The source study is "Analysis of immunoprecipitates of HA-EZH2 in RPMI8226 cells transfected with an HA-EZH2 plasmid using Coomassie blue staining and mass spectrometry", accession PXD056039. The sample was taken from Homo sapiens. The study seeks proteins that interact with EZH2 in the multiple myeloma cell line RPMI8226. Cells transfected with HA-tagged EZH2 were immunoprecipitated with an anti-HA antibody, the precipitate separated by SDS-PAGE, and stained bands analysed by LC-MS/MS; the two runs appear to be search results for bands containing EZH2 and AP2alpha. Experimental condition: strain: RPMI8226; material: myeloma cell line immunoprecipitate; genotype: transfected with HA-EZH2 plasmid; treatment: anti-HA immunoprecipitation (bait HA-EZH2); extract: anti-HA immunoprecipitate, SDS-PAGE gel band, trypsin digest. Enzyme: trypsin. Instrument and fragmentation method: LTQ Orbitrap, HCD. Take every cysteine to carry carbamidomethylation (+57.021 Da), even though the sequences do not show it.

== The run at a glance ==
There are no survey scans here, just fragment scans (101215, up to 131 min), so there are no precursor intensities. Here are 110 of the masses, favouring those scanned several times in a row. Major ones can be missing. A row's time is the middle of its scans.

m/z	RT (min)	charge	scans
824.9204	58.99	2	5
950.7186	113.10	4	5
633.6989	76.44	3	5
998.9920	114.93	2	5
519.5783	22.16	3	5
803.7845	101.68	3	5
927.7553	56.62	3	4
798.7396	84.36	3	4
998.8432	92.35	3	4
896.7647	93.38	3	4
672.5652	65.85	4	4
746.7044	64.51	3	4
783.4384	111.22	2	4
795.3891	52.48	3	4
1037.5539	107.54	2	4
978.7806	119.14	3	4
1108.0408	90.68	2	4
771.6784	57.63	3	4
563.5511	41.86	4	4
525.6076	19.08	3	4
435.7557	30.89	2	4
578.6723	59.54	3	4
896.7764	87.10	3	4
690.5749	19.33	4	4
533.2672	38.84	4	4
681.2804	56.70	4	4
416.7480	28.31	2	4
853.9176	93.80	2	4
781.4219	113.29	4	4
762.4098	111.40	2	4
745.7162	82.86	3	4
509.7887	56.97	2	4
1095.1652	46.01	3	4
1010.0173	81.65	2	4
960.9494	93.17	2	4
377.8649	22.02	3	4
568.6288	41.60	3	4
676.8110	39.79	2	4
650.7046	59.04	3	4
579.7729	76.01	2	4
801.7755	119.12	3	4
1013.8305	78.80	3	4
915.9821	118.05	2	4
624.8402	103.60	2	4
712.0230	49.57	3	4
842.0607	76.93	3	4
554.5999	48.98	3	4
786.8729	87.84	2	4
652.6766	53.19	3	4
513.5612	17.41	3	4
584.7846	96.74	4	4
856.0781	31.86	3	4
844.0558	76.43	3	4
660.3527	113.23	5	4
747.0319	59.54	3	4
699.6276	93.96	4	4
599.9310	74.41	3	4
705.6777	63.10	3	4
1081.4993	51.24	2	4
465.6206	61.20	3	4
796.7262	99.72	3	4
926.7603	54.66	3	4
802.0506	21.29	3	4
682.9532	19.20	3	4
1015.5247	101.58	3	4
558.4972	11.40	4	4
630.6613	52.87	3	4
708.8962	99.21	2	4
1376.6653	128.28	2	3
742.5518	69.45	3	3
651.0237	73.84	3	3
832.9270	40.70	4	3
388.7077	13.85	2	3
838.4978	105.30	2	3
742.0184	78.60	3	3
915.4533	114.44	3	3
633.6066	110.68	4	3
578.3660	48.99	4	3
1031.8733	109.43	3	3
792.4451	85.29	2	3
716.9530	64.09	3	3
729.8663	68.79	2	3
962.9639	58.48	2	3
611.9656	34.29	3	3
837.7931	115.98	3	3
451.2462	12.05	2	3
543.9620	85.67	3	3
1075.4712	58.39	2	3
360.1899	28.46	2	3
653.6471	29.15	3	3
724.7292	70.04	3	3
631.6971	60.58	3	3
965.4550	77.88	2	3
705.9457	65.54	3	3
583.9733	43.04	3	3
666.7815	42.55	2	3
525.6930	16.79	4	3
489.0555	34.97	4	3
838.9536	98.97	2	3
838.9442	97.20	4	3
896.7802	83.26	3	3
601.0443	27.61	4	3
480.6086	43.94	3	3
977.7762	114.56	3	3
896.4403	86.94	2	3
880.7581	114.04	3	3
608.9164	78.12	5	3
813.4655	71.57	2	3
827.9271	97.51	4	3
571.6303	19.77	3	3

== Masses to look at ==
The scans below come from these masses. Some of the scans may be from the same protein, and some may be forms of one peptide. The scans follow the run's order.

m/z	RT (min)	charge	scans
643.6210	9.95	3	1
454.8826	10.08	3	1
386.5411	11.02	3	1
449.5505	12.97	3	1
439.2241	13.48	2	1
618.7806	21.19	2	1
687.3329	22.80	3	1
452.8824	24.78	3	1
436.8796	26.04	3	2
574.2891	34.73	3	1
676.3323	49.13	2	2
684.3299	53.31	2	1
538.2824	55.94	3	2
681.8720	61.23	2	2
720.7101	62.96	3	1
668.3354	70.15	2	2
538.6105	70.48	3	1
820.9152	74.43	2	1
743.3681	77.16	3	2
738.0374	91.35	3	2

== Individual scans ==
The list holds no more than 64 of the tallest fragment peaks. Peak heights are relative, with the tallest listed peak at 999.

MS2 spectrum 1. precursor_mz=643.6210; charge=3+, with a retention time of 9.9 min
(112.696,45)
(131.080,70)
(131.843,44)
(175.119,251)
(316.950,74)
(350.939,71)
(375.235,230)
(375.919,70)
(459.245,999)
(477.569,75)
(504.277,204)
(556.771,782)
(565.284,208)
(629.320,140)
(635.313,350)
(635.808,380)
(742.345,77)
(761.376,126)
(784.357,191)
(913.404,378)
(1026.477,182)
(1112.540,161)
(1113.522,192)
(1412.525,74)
Peak assignments: no assignments
Peptide: unknown

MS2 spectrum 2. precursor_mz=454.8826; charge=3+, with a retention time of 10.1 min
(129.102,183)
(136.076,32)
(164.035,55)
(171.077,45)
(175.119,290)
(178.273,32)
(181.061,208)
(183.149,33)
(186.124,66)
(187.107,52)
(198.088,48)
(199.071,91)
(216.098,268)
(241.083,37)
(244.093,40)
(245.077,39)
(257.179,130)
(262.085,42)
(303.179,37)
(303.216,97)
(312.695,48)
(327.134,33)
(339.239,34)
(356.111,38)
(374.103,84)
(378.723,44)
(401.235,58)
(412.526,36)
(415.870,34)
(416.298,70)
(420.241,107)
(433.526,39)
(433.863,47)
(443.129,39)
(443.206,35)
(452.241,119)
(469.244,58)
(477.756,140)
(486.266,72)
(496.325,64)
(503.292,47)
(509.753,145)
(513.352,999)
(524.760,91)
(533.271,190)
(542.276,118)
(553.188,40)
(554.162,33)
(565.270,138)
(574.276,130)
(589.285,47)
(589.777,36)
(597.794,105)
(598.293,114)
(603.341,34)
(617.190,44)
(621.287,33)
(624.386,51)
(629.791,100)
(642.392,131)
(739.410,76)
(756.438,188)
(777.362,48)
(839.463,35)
Peak assignments:
175.119,y1
303.216,y2
416.298,y3
513.352,y4
257.179,y4 2+
642.392,y5
756.438,y6
378.723,y6 2+
452.241,y7 2+
509.753,y8 2+
574.276,y9 2+
216.098,b2
496.325,y4-NH3
624.386,y5-H2O
312.695,y5-H2O 2+
739.410,y6-NH3
420.241,y7-CH4SO 2+
477.756,y8-CH4SO 2+
542.276,y9-CH4SO 2+
565.270,y9-H2O 2+
629.791,y10-NH3 2+
198.088,b2-H2O
199.071,b2-NH3
327.134,b3-H2O
244.093,internal NE
245.077,internal ED
262.085,internal M[Oxidation]N
339.239,internal PLK
Peptide: SQEDM[Oxidation]NEPLKR
How sure: 0.99
Other candidates: none found

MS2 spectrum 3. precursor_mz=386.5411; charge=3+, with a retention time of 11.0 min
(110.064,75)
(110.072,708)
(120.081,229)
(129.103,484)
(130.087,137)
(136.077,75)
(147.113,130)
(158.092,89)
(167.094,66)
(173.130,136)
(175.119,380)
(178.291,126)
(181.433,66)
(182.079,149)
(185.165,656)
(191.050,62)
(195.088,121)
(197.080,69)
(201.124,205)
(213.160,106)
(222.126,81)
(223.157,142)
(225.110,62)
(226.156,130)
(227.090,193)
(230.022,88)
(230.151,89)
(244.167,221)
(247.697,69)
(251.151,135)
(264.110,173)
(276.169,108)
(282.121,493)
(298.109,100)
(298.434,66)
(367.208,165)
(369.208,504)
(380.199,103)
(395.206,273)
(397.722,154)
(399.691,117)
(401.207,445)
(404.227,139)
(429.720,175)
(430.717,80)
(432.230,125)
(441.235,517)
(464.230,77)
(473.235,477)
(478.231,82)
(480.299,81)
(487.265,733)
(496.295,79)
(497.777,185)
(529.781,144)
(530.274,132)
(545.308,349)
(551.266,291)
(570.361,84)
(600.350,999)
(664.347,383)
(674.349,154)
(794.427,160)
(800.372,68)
Peak assignments:
175.119,y1
276.169,y2
404.227,y3
551.266,y4
664.347,y5
401.207,y6 2+
429.720,y7 2+
473.235,y8 2+
529.781,y9 2+
213.160,b2
158.092,y1-NH3
487.265,y4-CH4SO
600.350,y5-CH4SO
369.208,y6-CH4SO 2+
794.427,y7-CH4SO
397.722,y7-CH4SO 2+
441.235,y8-CH4SO 2+
464.230,y8-H2O 2+
497.777,y9-CH4SO 2+
185.165,a2
264.110,internal SGH-H2O
282.121,internal SGH
395.206,internal LSGH
110.072,Imm-H
Peptide: VLSGHLM[Oxidation]QTR
How sure: 0.99
Other candidates: none found

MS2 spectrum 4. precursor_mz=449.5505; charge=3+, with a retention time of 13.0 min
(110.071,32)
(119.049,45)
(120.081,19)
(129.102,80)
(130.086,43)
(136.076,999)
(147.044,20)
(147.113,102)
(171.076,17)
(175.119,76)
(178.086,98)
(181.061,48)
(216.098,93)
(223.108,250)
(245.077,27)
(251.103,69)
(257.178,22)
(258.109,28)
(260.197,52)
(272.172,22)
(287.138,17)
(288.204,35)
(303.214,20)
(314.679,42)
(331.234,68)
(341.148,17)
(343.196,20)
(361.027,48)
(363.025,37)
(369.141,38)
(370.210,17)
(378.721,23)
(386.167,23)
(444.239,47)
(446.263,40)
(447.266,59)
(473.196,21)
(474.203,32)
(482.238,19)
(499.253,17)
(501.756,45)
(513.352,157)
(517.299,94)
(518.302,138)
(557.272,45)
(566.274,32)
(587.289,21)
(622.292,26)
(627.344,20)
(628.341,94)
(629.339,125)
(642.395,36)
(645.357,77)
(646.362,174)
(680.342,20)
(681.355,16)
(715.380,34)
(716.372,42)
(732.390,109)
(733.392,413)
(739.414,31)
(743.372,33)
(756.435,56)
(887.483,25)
Relative to scan 2, this peptide measures about 16.00 Da lighter. Shared peaks include that scan's b2, y1, y2, y4, y4 2+, y5, y6 and y6 2+. Shifted by that mass, divided by the ion's charge: that scan's y7 2+ to 444.239, y8 2+ to 501.756, y9 2+ to 566.274.
Peak assignments:
175.119,y1
303.214,y2
513.352,y4
257.178,y4 2+
642.395,y5
756.435,y6
378.721,y6 2+
887.483,y7
444.239,y7 2+
501.756,y8 2+
566.274,y9 2+
216.098,b2
739.414,y6-NH3
370.210,y6-NH3 2+
557.272,y9-H2O 2+
Peptide: SQEDMNEPLKR
How sure: 0.99
Other candidates: none found
Looks chimeric with: YSQADALK/2 at m/z 448.23, with y1 147.113, b2 251.103, y2 260.197, y3 331.234, y4 446.263, y5 517.299, y6 645.357, y7 732.390

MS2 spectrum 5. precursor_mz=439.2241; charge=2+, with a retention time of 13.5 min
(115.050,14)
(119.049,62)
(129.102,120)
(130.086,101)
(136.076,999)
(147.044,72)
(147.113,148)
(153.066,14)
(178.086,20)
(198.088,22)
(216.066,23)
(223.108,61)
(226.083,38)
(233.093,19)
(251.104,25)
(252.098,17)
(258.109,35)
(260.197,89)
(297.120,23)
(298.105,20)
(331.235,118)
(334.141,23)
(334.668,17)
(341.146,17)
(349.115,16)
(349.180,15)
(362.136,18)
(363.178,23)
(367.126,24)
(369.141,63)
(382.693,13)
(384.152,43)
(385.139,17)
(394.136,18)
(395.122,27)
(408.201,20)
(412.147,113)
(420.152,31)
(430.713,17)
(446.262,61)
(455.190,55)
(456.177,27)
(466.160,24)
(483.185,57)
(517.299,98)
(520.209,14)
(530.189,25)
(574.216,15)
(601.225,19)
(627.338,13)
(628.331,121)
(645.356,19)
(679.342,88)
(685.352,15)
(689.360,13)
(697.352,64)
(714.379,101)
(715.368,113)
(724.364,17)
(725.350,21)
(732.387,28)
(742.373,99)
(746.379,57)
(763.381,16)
Peak assignments:
147.113,y1
260.197,y2
331.235,y3
446.262,y4
517.299,y5
645.356,y6
714.379,y7
233.093,b2
129.102,y1-H2O
130.086,y1-NH3
628.331,y6-NH3
697.352,y7-NH3
349.180,y7-NH3 2+
530.189,b5-NH3
601.225,b6-NH3
430.713,precursor-NH3 2+
198.088,internal S[Dehydrated]Q
258.109,internal ADA
384.152,internal S[Dehydrated]QAD
136.076,Imm-Y
Peptide: YS[Dehydrated]QADALK
How sure: 0.90
Other candidates: none found

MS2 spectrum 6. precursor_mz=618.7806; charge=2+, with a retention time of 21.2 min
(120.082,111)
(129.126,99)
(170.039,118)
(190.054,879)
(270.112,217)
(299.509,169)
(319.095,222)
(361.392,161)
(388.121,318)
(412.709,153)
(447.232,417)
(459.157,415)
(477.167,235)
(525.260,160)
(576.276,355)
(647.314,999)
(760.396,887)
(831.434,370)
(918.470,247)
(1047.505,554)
Peak assignments:
447.232,y5
576.276,y6
647.314,y7
760.396,y8
831.434,y9
918.470,y10
1047.505,y11
190.054,b1
319.095,b2
477.167,b4
388.121,b3-H2O
459.157,b4-H2O
Peptide: [Acetyl]-M[Oxidation]ESAIAEGGASR
How sure: 0.99
Other candidates: none found

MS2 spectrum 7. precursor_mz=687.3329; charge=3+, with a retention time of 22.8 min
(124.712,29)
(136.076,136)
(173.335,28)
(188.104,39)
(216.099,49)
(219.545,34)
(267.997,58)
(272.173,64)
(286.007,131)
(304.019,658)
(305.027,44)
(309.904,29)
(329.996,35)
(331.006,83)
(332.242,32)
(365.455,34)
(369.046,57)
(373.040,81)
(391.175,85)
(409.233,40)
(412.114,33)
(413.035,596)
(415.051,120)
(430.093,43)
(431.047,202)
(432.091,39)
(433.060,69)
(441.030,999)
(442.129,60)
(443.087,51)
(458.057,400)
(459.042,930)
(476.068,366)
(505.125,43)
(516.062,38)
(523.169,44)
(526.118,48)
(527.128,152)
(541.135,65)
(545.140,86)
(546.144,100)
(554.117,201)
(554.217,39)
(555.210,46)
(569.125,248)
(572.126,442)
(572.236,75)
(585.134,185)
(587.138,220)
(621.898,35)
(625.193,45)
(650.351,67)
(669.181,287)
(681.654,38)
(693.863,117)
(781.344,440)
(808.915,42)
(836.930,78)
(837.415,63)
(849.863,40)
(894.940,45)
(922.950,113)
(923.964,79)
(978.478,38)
Peak assignments:
272.173,y2
650.351,y12 2+
693.863,y13 2+
836.930,y16 2+
922.950,y18 2+
216.099,b2
188.104,a2
681.654,precursor-NH3 3+
Peptide: NTGN[Deamidated]GTQSSMGSPLTRPTPR
How sure: 0.60
Other candidates: NTGNGTQ[Deamidated]SSMGSPLTRPTPR [0.10]
The peaks do not settle the modification site.

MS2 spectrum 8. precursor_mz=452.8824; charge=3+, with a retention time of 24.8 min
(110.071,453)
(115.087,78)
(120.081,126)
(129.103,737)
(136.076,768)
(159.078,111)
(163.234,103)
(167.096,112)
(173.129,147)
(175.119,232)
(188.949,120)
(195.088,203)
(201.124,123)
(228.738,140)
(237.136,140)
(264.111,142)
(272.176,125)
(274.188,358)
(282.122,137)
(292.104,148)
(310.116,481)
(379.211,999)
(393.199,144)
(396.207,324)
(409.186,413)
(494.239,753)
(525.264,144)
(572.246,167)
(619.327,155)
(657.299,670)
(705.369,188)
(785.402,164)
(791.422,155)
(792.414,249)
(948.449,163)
Peak assignments:
175.119,y1
379.211,y3
494.239,y4
657.299,y5
785.402,y6
393.199,y6 2+
948.449,y7
310.116,b3
409.186,b4
572.246,b5
292.104,b3-H2O
282.122,a3
195.088,internal GH
237.136,internal HV
110.071,Imm-H
120.081,Imm-F
136.076,Imm-Y
Peptide: N[Deamidated]GHVYKYDGFR
How sure: 0.95
Other candidates: none found

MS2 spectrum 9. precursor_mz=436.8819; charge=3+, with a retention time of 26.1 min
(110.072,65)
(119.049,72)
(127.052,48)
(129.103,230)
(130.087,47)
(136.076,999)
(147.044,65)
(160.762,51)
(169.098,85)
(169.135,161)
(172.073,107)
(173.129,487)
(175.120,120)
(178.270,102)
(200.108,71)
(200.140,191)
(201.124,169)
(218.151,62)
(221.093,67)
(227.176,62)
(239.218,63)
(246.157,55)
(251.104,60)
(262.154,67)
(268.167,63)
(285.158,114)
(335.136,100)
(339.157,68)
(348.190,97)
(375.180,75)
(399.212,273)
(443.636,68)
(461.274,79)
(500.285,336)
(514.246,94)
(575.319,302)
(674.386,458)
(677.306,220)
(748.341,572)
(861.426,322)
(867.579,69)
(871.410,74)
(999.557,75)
Peak assignments:
175.120,y1
262.154,y2
399.212,y3
200.108,y3 2+
514.246,y4
677.306,y5
339.157,y5 2+
748.341,y6
861.426,y7
221.093,b2
335.136,b3
172.073,internal GN
227.176,internal II
285.158,internal GNI
110.072,Imm-H
136.076,Imm-Y
Peptide: YGNIIAYDHSR
How sure: 0.98
Other candidates: none found

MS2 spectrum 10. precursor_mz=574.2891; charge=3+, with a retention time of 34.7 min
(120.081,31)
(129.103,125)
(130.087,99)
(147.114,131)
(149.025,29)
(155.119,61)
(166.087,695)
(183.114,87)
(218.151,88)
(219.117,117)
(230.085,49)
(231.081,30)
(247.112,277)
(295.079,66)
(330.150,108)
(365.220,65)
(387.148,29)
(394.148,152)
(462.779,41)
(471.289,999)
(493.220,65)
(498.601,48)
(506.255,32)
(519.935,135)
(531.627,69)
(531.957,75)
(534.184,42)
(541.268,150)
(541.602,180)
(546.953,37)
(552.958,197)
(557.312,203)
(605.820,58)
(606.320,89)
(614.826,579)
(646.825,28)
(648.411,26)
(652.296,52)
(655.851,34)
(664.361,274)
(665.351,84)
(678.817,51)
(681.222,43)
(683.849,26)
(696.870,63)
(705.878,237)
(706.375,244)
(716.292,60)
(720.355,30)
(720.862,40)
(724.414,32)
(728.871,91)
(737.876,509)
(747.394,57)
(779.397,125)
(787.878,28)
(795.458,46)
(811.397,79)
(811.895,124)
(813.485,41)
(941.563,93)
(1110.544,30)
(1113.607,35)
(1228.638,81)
Peak assignments: no assignments
Peptide: unknown

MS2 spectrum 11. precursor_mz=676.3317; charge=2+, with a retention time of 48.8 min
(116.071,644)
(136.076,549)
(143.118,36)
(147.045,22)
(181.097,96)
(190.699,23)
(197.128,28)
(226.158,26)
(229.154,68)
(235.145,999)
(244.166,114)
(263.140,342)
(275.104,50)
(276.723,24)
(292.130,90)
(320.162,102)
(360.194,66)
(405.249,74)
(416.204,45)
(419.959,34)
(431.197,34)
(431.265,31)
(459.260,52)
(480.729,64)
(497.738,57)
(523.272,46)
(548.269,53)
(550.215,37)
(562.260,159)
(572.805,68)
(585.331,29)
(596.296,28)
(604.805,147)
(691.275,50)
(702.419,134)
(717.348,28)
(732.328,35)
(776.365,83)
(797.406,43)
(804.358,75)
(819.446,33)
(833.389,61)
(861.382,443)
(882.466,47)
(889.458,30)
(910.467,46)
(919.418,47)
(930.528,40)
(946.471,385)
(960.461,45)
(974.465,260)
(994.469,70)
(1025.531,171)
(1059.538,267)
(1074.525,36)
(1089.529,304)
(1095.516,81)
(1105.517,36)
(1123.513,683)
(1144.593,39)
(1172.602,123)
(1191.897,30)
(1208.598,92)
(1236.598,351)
Peak assignments:
116.071,y1
229.154,y2
919.418,y7
1089.529,y9
263.140,b2
320.162,b3
994.469,b8
497.738,b8 2+
1123.513,b9
562.260,b9 2+
1236.598,b10
1025.531,y9-CH4SO
1172.602,b10-CH4SO
235.145,a2
1095.516,a9
1208.598,a10
136.076,Imm-Y
Peptide: YVGIEREM[Oxidation]EIP
How sure: 0.99
Other candidates: none found

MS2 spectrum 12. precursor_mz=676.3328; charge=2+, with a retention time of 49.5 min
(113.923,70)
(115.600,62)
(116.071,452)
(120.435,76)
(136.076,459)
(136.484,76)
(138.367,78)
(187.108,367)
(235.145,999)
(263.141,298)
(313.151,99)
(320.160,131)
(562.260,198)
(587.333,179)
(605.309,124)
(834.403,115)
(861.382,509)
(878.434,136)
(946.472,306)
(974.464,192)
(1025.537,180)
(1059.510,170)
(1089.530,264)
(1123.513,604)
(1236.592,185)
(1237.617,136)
Same precursor as scan 11. The peaks in common include that scan's b2, b3, b9, b9 2+, b10, y1 and y9.
Peak assignments:
116.071,y1
1089.530,y9
263.141,b2
320.160,b3
1123.513,b9
562.260,b9 2+
1236.592,b10
1059.510,b9-CH4SO
235.145,a2
136.076,Imm-Y
Peptide: YVGIEREM[Oxidation]EIP
How sure: 0.90
Other candidates: none found

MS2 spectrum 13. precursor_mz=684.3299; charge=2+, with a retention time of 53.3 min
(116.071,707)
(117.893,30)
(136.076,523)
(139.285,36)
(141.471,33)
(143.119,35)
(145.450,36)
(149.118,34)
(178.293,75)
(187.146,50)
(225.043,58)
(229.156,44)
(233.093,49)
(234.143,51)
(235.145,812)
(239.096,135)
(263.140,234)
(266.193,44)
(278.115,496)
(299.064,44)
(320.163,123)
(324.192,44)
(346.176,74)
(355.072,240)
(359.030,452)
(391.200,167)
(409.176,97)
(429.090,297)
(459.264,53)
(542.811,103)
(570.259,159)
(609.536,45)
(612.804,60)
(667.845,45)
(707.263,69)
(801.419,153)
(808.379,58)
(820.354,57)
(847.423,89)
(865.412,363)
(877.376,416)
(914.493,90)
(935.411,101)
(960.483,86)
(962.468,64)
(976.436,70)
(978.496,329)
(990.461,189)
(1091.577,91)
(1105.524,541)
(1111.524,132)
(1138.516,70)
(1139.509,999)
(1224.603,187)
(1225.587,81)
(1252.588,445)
Against scan 12, this peptide measures about 15.99 Da heavier. The peaks in common include scan 12's b2, b3 and y1. Moved by the same mass, divided by the ion's charge: scan 12's b9 to 1139.509, b9 2+ to 570.259, b10 to 1252.588, y9 to 1105.524.
Peak assignments:
116.071,y1
229.156,y2
935.411,y7
1105.524,y9
263.140,b2
320.163,b3
847.423,b7
1139.509,b9
570.259,b9 2+
1252.588,b10
235.145,a2
1224.603,a10
136.076,Imm-Y
Peptide: YVGIEREM[Dioxidation]EIP
How sure: 0.90
Other candidates: none found

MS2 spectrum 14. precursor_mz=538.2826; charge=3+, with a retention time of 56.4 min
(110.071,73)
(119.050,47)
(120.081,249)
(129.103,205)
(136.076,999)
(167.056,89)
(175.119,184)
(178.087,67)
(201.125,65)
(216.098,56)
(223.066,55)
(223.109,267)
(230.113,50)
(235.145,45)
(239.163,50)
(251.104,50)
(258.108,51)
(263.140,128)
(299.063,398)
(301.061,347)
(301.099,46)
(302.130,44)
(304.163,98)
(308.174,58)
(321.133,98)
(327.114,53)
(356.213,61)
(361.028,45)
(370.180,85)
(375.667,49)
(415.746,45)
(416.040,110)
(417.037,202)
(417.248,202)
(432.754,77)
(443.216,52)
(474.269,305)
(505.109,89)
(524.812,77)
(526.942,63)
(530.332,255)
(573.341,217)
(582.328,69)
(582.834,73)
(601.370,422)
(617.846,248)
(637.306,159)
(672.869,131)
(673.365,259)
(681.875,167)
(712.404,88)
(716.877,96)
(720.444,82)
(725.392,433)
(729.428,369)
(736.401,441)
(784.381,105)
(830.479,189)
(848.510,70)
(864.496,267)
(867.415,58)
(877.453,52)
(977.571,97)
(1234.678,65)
Peak assignments:
175.119,y1
304.163,y2
417.248,y3
474.269,y4
573.341,y5
736.401,y6
864.496,y7
432.754,y7 2+
524.812,y9 2+
582.328,y10 2+
1234.678,y11
617.846,y11 2+
681.875,y12 2+
725.392,y13 2+
251.104,b2
877.453,b8
672.869,y12-H2O 2+
673.365,y12-NH3 2+
716.877,y13-NH3 2+
223.109,a2
216.098,internal SQ
235.145,internal YV-CO
258.108,internal ADA
263.140,internal YV
136.076,Imm-Y
582.834,y10 2+ isotope
Peptide: YSQADALKYVGIER
How sure: 0.99
Other candidates: none found

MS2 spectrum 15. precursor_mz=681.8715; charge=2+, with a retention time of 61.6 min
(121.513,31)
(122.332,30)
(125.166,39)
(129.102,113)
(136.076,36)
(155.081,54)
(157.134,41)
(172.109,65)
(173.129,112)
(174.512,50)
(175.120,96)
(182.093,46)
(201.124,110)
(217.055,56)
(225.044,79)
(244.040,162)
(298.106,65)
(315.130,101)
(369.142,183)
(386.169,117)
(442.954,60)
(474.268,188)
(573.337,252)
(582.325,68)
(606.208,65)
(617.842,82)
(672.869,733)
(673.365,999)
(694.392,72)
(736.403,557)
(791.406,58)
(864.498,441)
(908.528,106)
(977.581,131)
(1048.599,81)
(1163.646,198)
Relative to scan 14, the neutral mass is about 250.10 Da lighter. Recurring here: that scan's y1, y4, y5, y6, y7, y10 2+ and y11 2+.
Peak assignments:
175.120,y1
474.268,y4
573.337,y5
736.403,y6
864.498,y7
977.581,y8
1163.646,y10
582.325,y10 2+
617.842,y11 2+
315.130,b3
386.169,b4
182.093,b2-H2O
298.106,b3-NH3
369.142,b4-NH3
172.109,a2
672.869,precursor-H2O 2+
673.365,precursor-NH3 2+
136.076,Imm-Y
Peptide: QADALKYVGIER
How sure: 0.99
Other candidates: none found

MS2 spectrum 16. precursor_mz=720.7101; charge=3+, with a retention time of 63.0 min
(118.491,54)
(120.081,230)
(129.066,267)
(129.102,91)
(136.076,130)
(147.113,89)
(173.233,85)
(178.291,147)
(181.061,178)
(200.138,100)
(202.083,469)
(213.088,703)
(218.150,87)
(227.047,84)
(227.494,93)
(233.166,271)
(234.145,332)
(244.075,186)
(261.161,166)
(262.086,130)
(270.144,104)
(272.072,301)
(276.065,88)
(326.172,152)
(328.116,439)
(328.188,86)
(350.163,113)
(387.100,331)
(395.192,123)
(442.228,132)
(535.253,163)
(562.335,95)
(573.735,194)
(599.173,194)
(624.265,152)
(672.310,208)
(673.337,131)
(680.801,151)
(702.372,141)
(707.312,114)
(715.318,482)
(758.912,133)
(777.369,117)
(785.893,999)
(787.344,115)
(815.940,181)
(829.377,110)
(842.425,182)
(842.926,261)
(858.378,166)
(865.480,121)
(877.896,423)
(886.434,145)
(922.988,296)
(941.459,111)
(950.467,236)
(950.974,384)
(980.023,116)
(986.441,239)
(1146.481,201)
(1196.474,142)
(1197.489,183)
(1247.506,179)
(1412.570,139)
Peak assignments:
147.113,y1
702.372,y12 2+
758.912,y13 2+
815.940,y14 2+
865.480,y15 2+
922.988,y16 2+
202.083,b2
129.102,y1-H2O
Peptide: SNIDVNINSQEEVVKLTEK at M+1
How sure: 0.90
Other candidates: none found

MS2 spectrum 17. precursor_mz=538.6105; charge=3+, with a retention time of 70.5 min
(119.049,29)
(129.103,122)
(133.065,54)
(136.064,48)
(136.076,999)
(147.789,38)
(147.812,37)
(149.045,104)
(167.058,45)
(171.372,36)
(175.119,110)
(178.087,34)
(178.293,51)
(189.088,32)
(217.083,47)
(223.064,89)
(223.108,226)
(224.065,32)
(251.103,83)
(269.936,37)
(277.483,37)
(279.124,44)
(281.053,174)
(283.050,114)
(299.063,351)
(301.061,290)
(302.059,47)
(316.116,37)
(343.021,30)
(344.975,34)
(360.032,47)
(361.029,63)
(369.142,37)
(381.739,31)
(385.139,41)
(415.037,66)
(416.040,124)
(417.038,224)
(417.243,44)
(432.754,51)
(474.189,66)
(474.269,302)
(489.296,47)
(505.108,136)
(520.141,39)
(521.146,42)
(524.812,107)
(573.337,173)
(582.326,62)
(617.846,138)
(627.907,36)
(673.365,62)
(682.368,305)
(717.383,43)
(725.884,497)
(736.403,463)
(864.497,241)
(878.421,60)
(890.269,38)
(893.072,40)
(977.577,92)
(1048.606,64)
Against scan 14, the neutral mass is about 0.98 Da heavier. The peaks in common include scan 14's y4, y5, y6, y7, y7 2+, y9 2+, y10 2+ and y11 2+. Shifted by that mass, divided by the ion's charge: that scan's b8 to 878.421, y12 2+ to 682.368, y13 2+ to 725.884.
Peak assignments:
175.119,y1
417.243,y3
474.269,y4
573.337,y5
736.403,y6
864.497,y7
432.754,y7 2+
977.577,y8
489.296,y8 2+
1048.606,y9
524.812,y9 2+
582.326,y10 2+
617.846,y11 2+
682.368,y12 2+
725.884,y13 2+
251.103,b2
878.421,b8
673.365,y12-H2O 2+
223.108,a2
189.088,internal SQ[Deamidated]-CO
217.083,internal SQ[Deamidated]
316.116,internal Q[Deamidated]AD
136.076,Imm-Y
Peptide: YSQ[Deamidated]ADALKYVGIER
How sure: 0.99
Other candidates: none found

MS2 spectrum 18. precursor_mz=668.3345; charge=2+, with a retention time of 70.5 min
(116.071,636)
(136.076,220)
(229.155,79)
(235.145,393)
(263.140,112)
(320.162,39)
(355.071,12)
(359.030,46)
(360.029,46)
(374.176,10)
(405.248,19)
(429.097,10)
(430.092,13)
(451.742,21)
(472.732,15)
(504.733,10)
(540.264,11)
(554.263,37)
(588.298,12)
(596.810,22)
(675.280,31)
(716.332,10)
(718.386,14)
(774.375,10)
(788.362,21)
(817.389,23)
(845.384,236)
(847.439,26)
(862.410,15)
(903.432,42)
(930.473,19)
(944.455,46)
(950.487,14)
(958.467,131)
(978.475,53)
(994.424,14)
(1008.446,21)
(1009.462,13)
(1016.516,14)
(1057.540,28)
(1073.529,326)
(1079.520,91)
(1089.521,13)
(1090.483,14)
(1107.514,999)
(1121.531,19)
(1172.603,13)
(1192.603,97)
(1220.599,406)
Against scan 11, the neutral mass is about 15.99 Da lighter. Recurring here: scan 11's b2, b3, y1 and y2. Shifted by that mass, divided by the ion's charge: scan 11's b8 to 978.475, b9 to 1107.514, b9 2+ to 554.263, b10 to 1220.599, y7 to 903.432.
Peak assignments:
116.071,y1
229.155,y2
774.375,y6
903.432,y7
1016.516,y8
1073.529,y9
1172.603,y10
263.140,b2
320.162,b3
718.386,b6
847.439,b7
978.475,b8
1107.514,b9
554.263,b9 2+
1220.599,b10
1089.521,b9-H2O
1090.483,b9-NH3
235.145,a2
1079.520,a9
1192.603,a10
374.176,internal MEI
136.076,Imm-Y
Peptide: YVGIEREMEIP
How sure: 0.99
Other candidates: none found

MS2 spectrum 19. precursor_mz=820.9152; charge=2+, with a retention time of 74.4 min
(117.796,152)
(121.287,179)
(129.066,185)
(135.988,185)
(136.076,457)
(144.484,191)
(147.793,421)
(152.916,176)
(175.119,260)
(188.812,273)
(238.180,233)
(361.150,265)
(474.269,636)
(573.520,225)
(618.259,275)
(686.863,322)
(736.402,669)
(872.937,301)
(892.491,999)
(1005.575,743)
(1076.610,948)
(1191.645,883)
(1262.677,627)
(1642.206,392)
Against scan 14, this peptide measures about 27.99 Da heavier. Shared peaks include that scan's y1, y4 and y6. Moved by the same mass: scan 14's y7 to 892.491, y11 to 1262.677.
Peak assignments:
175.119,y1
474.269,y4
736.402,y6
892.491,y7
1005.575,y8
1076.610,y9
1191.645,y10
1262.677,y11
686.863,y12-H2O 2+
361.150,b3-H2O
618.259,b6-H2O
136.076,Imm-Y
Peptide: YSQADALK[Formyl]YVGIER
How sure: 0.90
Other candidates: none found

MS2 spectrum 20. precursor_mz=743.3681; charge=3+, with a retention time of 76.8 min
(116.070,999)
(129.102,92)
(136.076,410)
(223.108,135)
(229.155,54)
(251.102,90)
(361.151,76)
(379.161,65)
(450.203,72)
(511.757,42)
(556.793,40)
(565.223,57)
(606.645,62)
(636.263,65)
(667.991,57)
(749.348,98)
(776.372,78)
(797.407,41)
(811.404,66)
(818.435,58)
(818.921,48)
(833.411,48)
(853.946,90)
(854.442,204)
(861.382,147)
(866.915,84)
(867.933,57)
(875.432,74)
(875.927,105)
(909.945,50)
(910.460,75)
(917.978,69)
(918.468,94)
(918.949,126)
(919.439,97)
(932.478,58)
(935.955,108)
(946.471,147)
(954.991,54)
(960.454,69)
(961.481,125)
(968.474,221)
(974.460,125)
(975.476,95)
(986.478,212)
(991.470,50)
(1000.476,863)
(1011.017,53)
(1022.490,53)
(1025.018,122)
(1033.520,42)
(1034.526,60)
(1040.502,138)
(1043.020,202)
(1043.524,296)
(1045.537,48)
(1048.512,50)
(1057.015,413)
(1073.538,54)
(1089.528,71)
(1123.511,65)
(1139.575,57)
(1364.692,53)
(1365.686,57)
Compared with scan 12, this peptide measures about 876.43 Da heavier. Shared peaks include that scan's y1 and y9. Moved by the same mass, divided by the ion's charge: scan 12's b2 to 1139.575 (b10 here), b9 2+ to 1000.476 (b17 2+ here).
Peak assignments:
116.070,y1
229.155,y2
1089.528,y9
251.102,b2
379.161,b3
450.203,b4
565.223,b5
636.263,b6
749.348,b7
1040.502,b9
1139.575,b10
935.955,b16 2+
1000.476,b17 2+
1057.015,b18 2+
361.151,b3-H2O
1022.490,b9-H2O
511.757,b9-H2O 2+
991.470,b17-H2O 2+
1048.512,b18-NH3 2+
223.108,a2
136.076,Imm-Y
Peptide: YSQADALKYVGIEREM[Oxidation]EIP
How sure: 0.99
Other candidates: none found

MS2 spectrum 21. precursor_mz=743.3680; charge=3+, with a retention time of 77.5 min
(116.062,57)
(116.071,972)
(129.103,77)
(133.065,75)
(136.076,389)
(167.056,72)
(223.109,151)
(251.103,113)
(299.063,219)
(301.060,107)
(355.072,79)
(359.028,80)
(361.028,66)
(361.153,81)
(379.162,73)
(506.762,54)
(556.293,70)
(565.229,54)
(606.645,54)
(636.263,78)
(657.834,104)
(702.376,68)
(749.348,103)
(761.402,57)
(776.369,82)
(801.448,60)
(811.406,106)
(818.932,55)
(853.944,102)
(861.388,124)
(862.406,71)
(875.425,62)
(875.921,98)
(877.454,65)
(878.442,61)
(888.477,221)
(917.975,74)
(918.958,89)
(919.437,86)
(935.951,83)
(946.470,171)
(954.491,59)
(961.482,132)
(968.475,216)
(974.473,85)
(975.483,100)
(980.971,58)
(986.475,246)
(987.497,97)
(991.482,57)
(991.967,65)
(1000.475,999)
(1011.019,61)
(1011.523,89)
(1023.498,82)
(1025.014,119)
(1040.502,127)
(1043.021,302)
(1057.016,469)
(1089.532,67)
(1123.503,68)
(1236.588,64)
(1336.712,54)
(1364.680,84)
The same precursor as scan 20. The peaks in common include that scan's b6, b7, b9, b16 2+, b17 2+, b18 2+, y1 and y9.
Peak assignments:
116.071,y1
919.437,y7
1089.532,y9
251.103,b2
379.162,b3
565.229,b5
636.263,b6
749.348,b7
877.454,b8
1040.502,b9
935.951,b16 2+
1000.475,b17 2+
1057.016,b18 2+
980.971,y17-NH3 2+
361.153,b3-H2O
1023.498,b9-NH3
991.482,b17-H2O 2+
991.967,b17-NH3 2+
223.109,a2
136.076,Imm-Y
Peptide: YSQADALKYVGIEREM[Oxidation]EIP
How sure: 0.99
Other candidates: none found

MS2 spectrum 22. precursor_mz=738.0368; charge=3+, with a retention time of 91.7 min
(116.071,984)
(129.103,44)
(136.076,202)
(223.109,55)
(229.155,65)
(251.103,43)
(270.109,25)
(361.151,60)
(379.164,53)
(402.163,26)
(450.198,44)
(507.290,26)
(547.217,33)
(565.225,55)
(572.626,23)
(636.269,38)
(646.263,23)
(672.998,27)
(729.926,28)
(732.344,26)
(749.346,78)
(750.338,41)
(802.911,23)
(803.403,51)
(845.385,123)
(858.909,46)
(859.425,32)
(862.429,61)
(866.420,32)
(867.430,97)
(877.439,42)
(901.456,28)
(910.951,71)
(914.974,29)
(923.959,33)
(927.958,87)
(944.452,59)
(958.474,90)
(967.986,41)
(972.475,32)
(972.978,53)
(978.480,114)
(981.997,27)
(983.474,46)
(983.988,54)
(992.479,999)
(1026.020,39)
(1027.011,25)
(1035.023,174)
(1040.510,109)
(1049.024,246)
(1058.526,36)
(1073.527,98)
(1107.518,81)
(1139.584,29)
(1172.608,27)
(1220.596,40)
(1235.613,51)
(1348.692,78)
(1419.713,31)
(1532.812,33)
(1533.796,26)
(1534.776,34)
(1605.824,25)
Compared with scan 21, this peptide measures about 15.99 Da lighter. Recurring here: scan 21's b2, b3, b5, b6, b7, b8, b9 and y1. Moved by the same mass, divided by the ion's charge: that scan's b16 2+ to 927.958, b17 2+ to 992.479, b18 2+ to 1049.024, y9 to 1073.527.
Peak assignments:
116.071,y1
229.155,y2
1073.527,y9
1172.608,y10
251.103,b2
379.164,b3
450.198,b4
565.225,b5
636.269,b6
749.346,b7
877.439,b8
1040.510,b9
1139.584,b10
862.429,b15 2+
927.958,b16 2+
992.479,b17 2+
1049.024,b18 2+
972.978,y17-NH3 2+
361.151,b3-H2O
547.217,b5-H2O
859.425,b8-H2O
983.474,b17-H2O 2+
223.109,a2
402.163,internal SQAD
136.076,Imm-Y
Peptide: YSQADALKYVGIEREMEIP
How sure: 0.99
Other candidates: none found

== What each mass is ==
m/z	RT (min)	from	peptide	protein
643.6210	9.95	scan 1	unassigned	-
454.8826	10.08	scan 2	SQEDM[Oxidation]NEPLKR	CLASP2
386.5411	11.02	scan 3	VLSGHLM[Oxidation]QTR	ZC3H14
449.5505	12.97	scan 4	SQEDMNEPLKR	CLASP2
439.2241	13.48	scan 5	YS[Dehydrated]QADALK	EZH2 (or a close relative)
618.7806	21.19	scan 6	[Acetyl]-M[Oxidation]ESAIAEGGASR	EIF4G2
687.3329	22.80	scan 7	NTGN[Deamidated]GTQSSMGSPLTRPTPR (uncertain)	CLASP2, if the peptide is right
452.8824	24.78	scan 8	N[Deamidated]GHVYKYDGFR	SSRP1
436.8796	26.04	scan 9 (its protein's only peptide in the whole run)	YGNIIAYDHSR	PTPRK (or a close relative) (rests on one peptide)
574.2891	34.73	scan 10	unassigned	-
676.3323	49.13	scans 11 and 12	YVGIEREM[Oxidation]EIP	EZH2
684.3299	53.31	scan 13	YVGIEREM[Dioxidation]EIP	EZH2
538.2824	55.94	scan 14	YSQADALKYVGIER	EZH2 (or a close relative)
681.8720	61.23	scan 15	QADALKYVGIER	EZH2 (or a close relative)
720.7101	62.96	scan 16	SNIDVNINSQEEVVKLTEK at M+1	EPB41L5
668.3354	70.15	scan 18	YVGIEREMEIP	EZH2
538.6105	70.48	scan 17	YSQ[Deamidated]ADALKYVGIER	EZH2 (or a close relative)
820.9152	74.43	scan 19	YSQADALK[Formyl]YVGIER	EZH2 (or a close relative)
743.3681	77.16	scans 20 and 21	YSQADALKYVGIEREM[Oxidation]EIP	EZH2
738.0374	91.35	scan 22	YSQADALKYVGIEREMEIP	EZH2

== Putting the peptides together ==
- Scans 5, 11, 12, 13, 14, 15, 17, 18, 19, 20, 21 and 22: 5 peptides of Histone-lysine N-methyltransferase EZH2 (EZH2, Q15910). These scans cover residues 728-746 of its 746 residues. 3 of the peptides could also come from a close relative.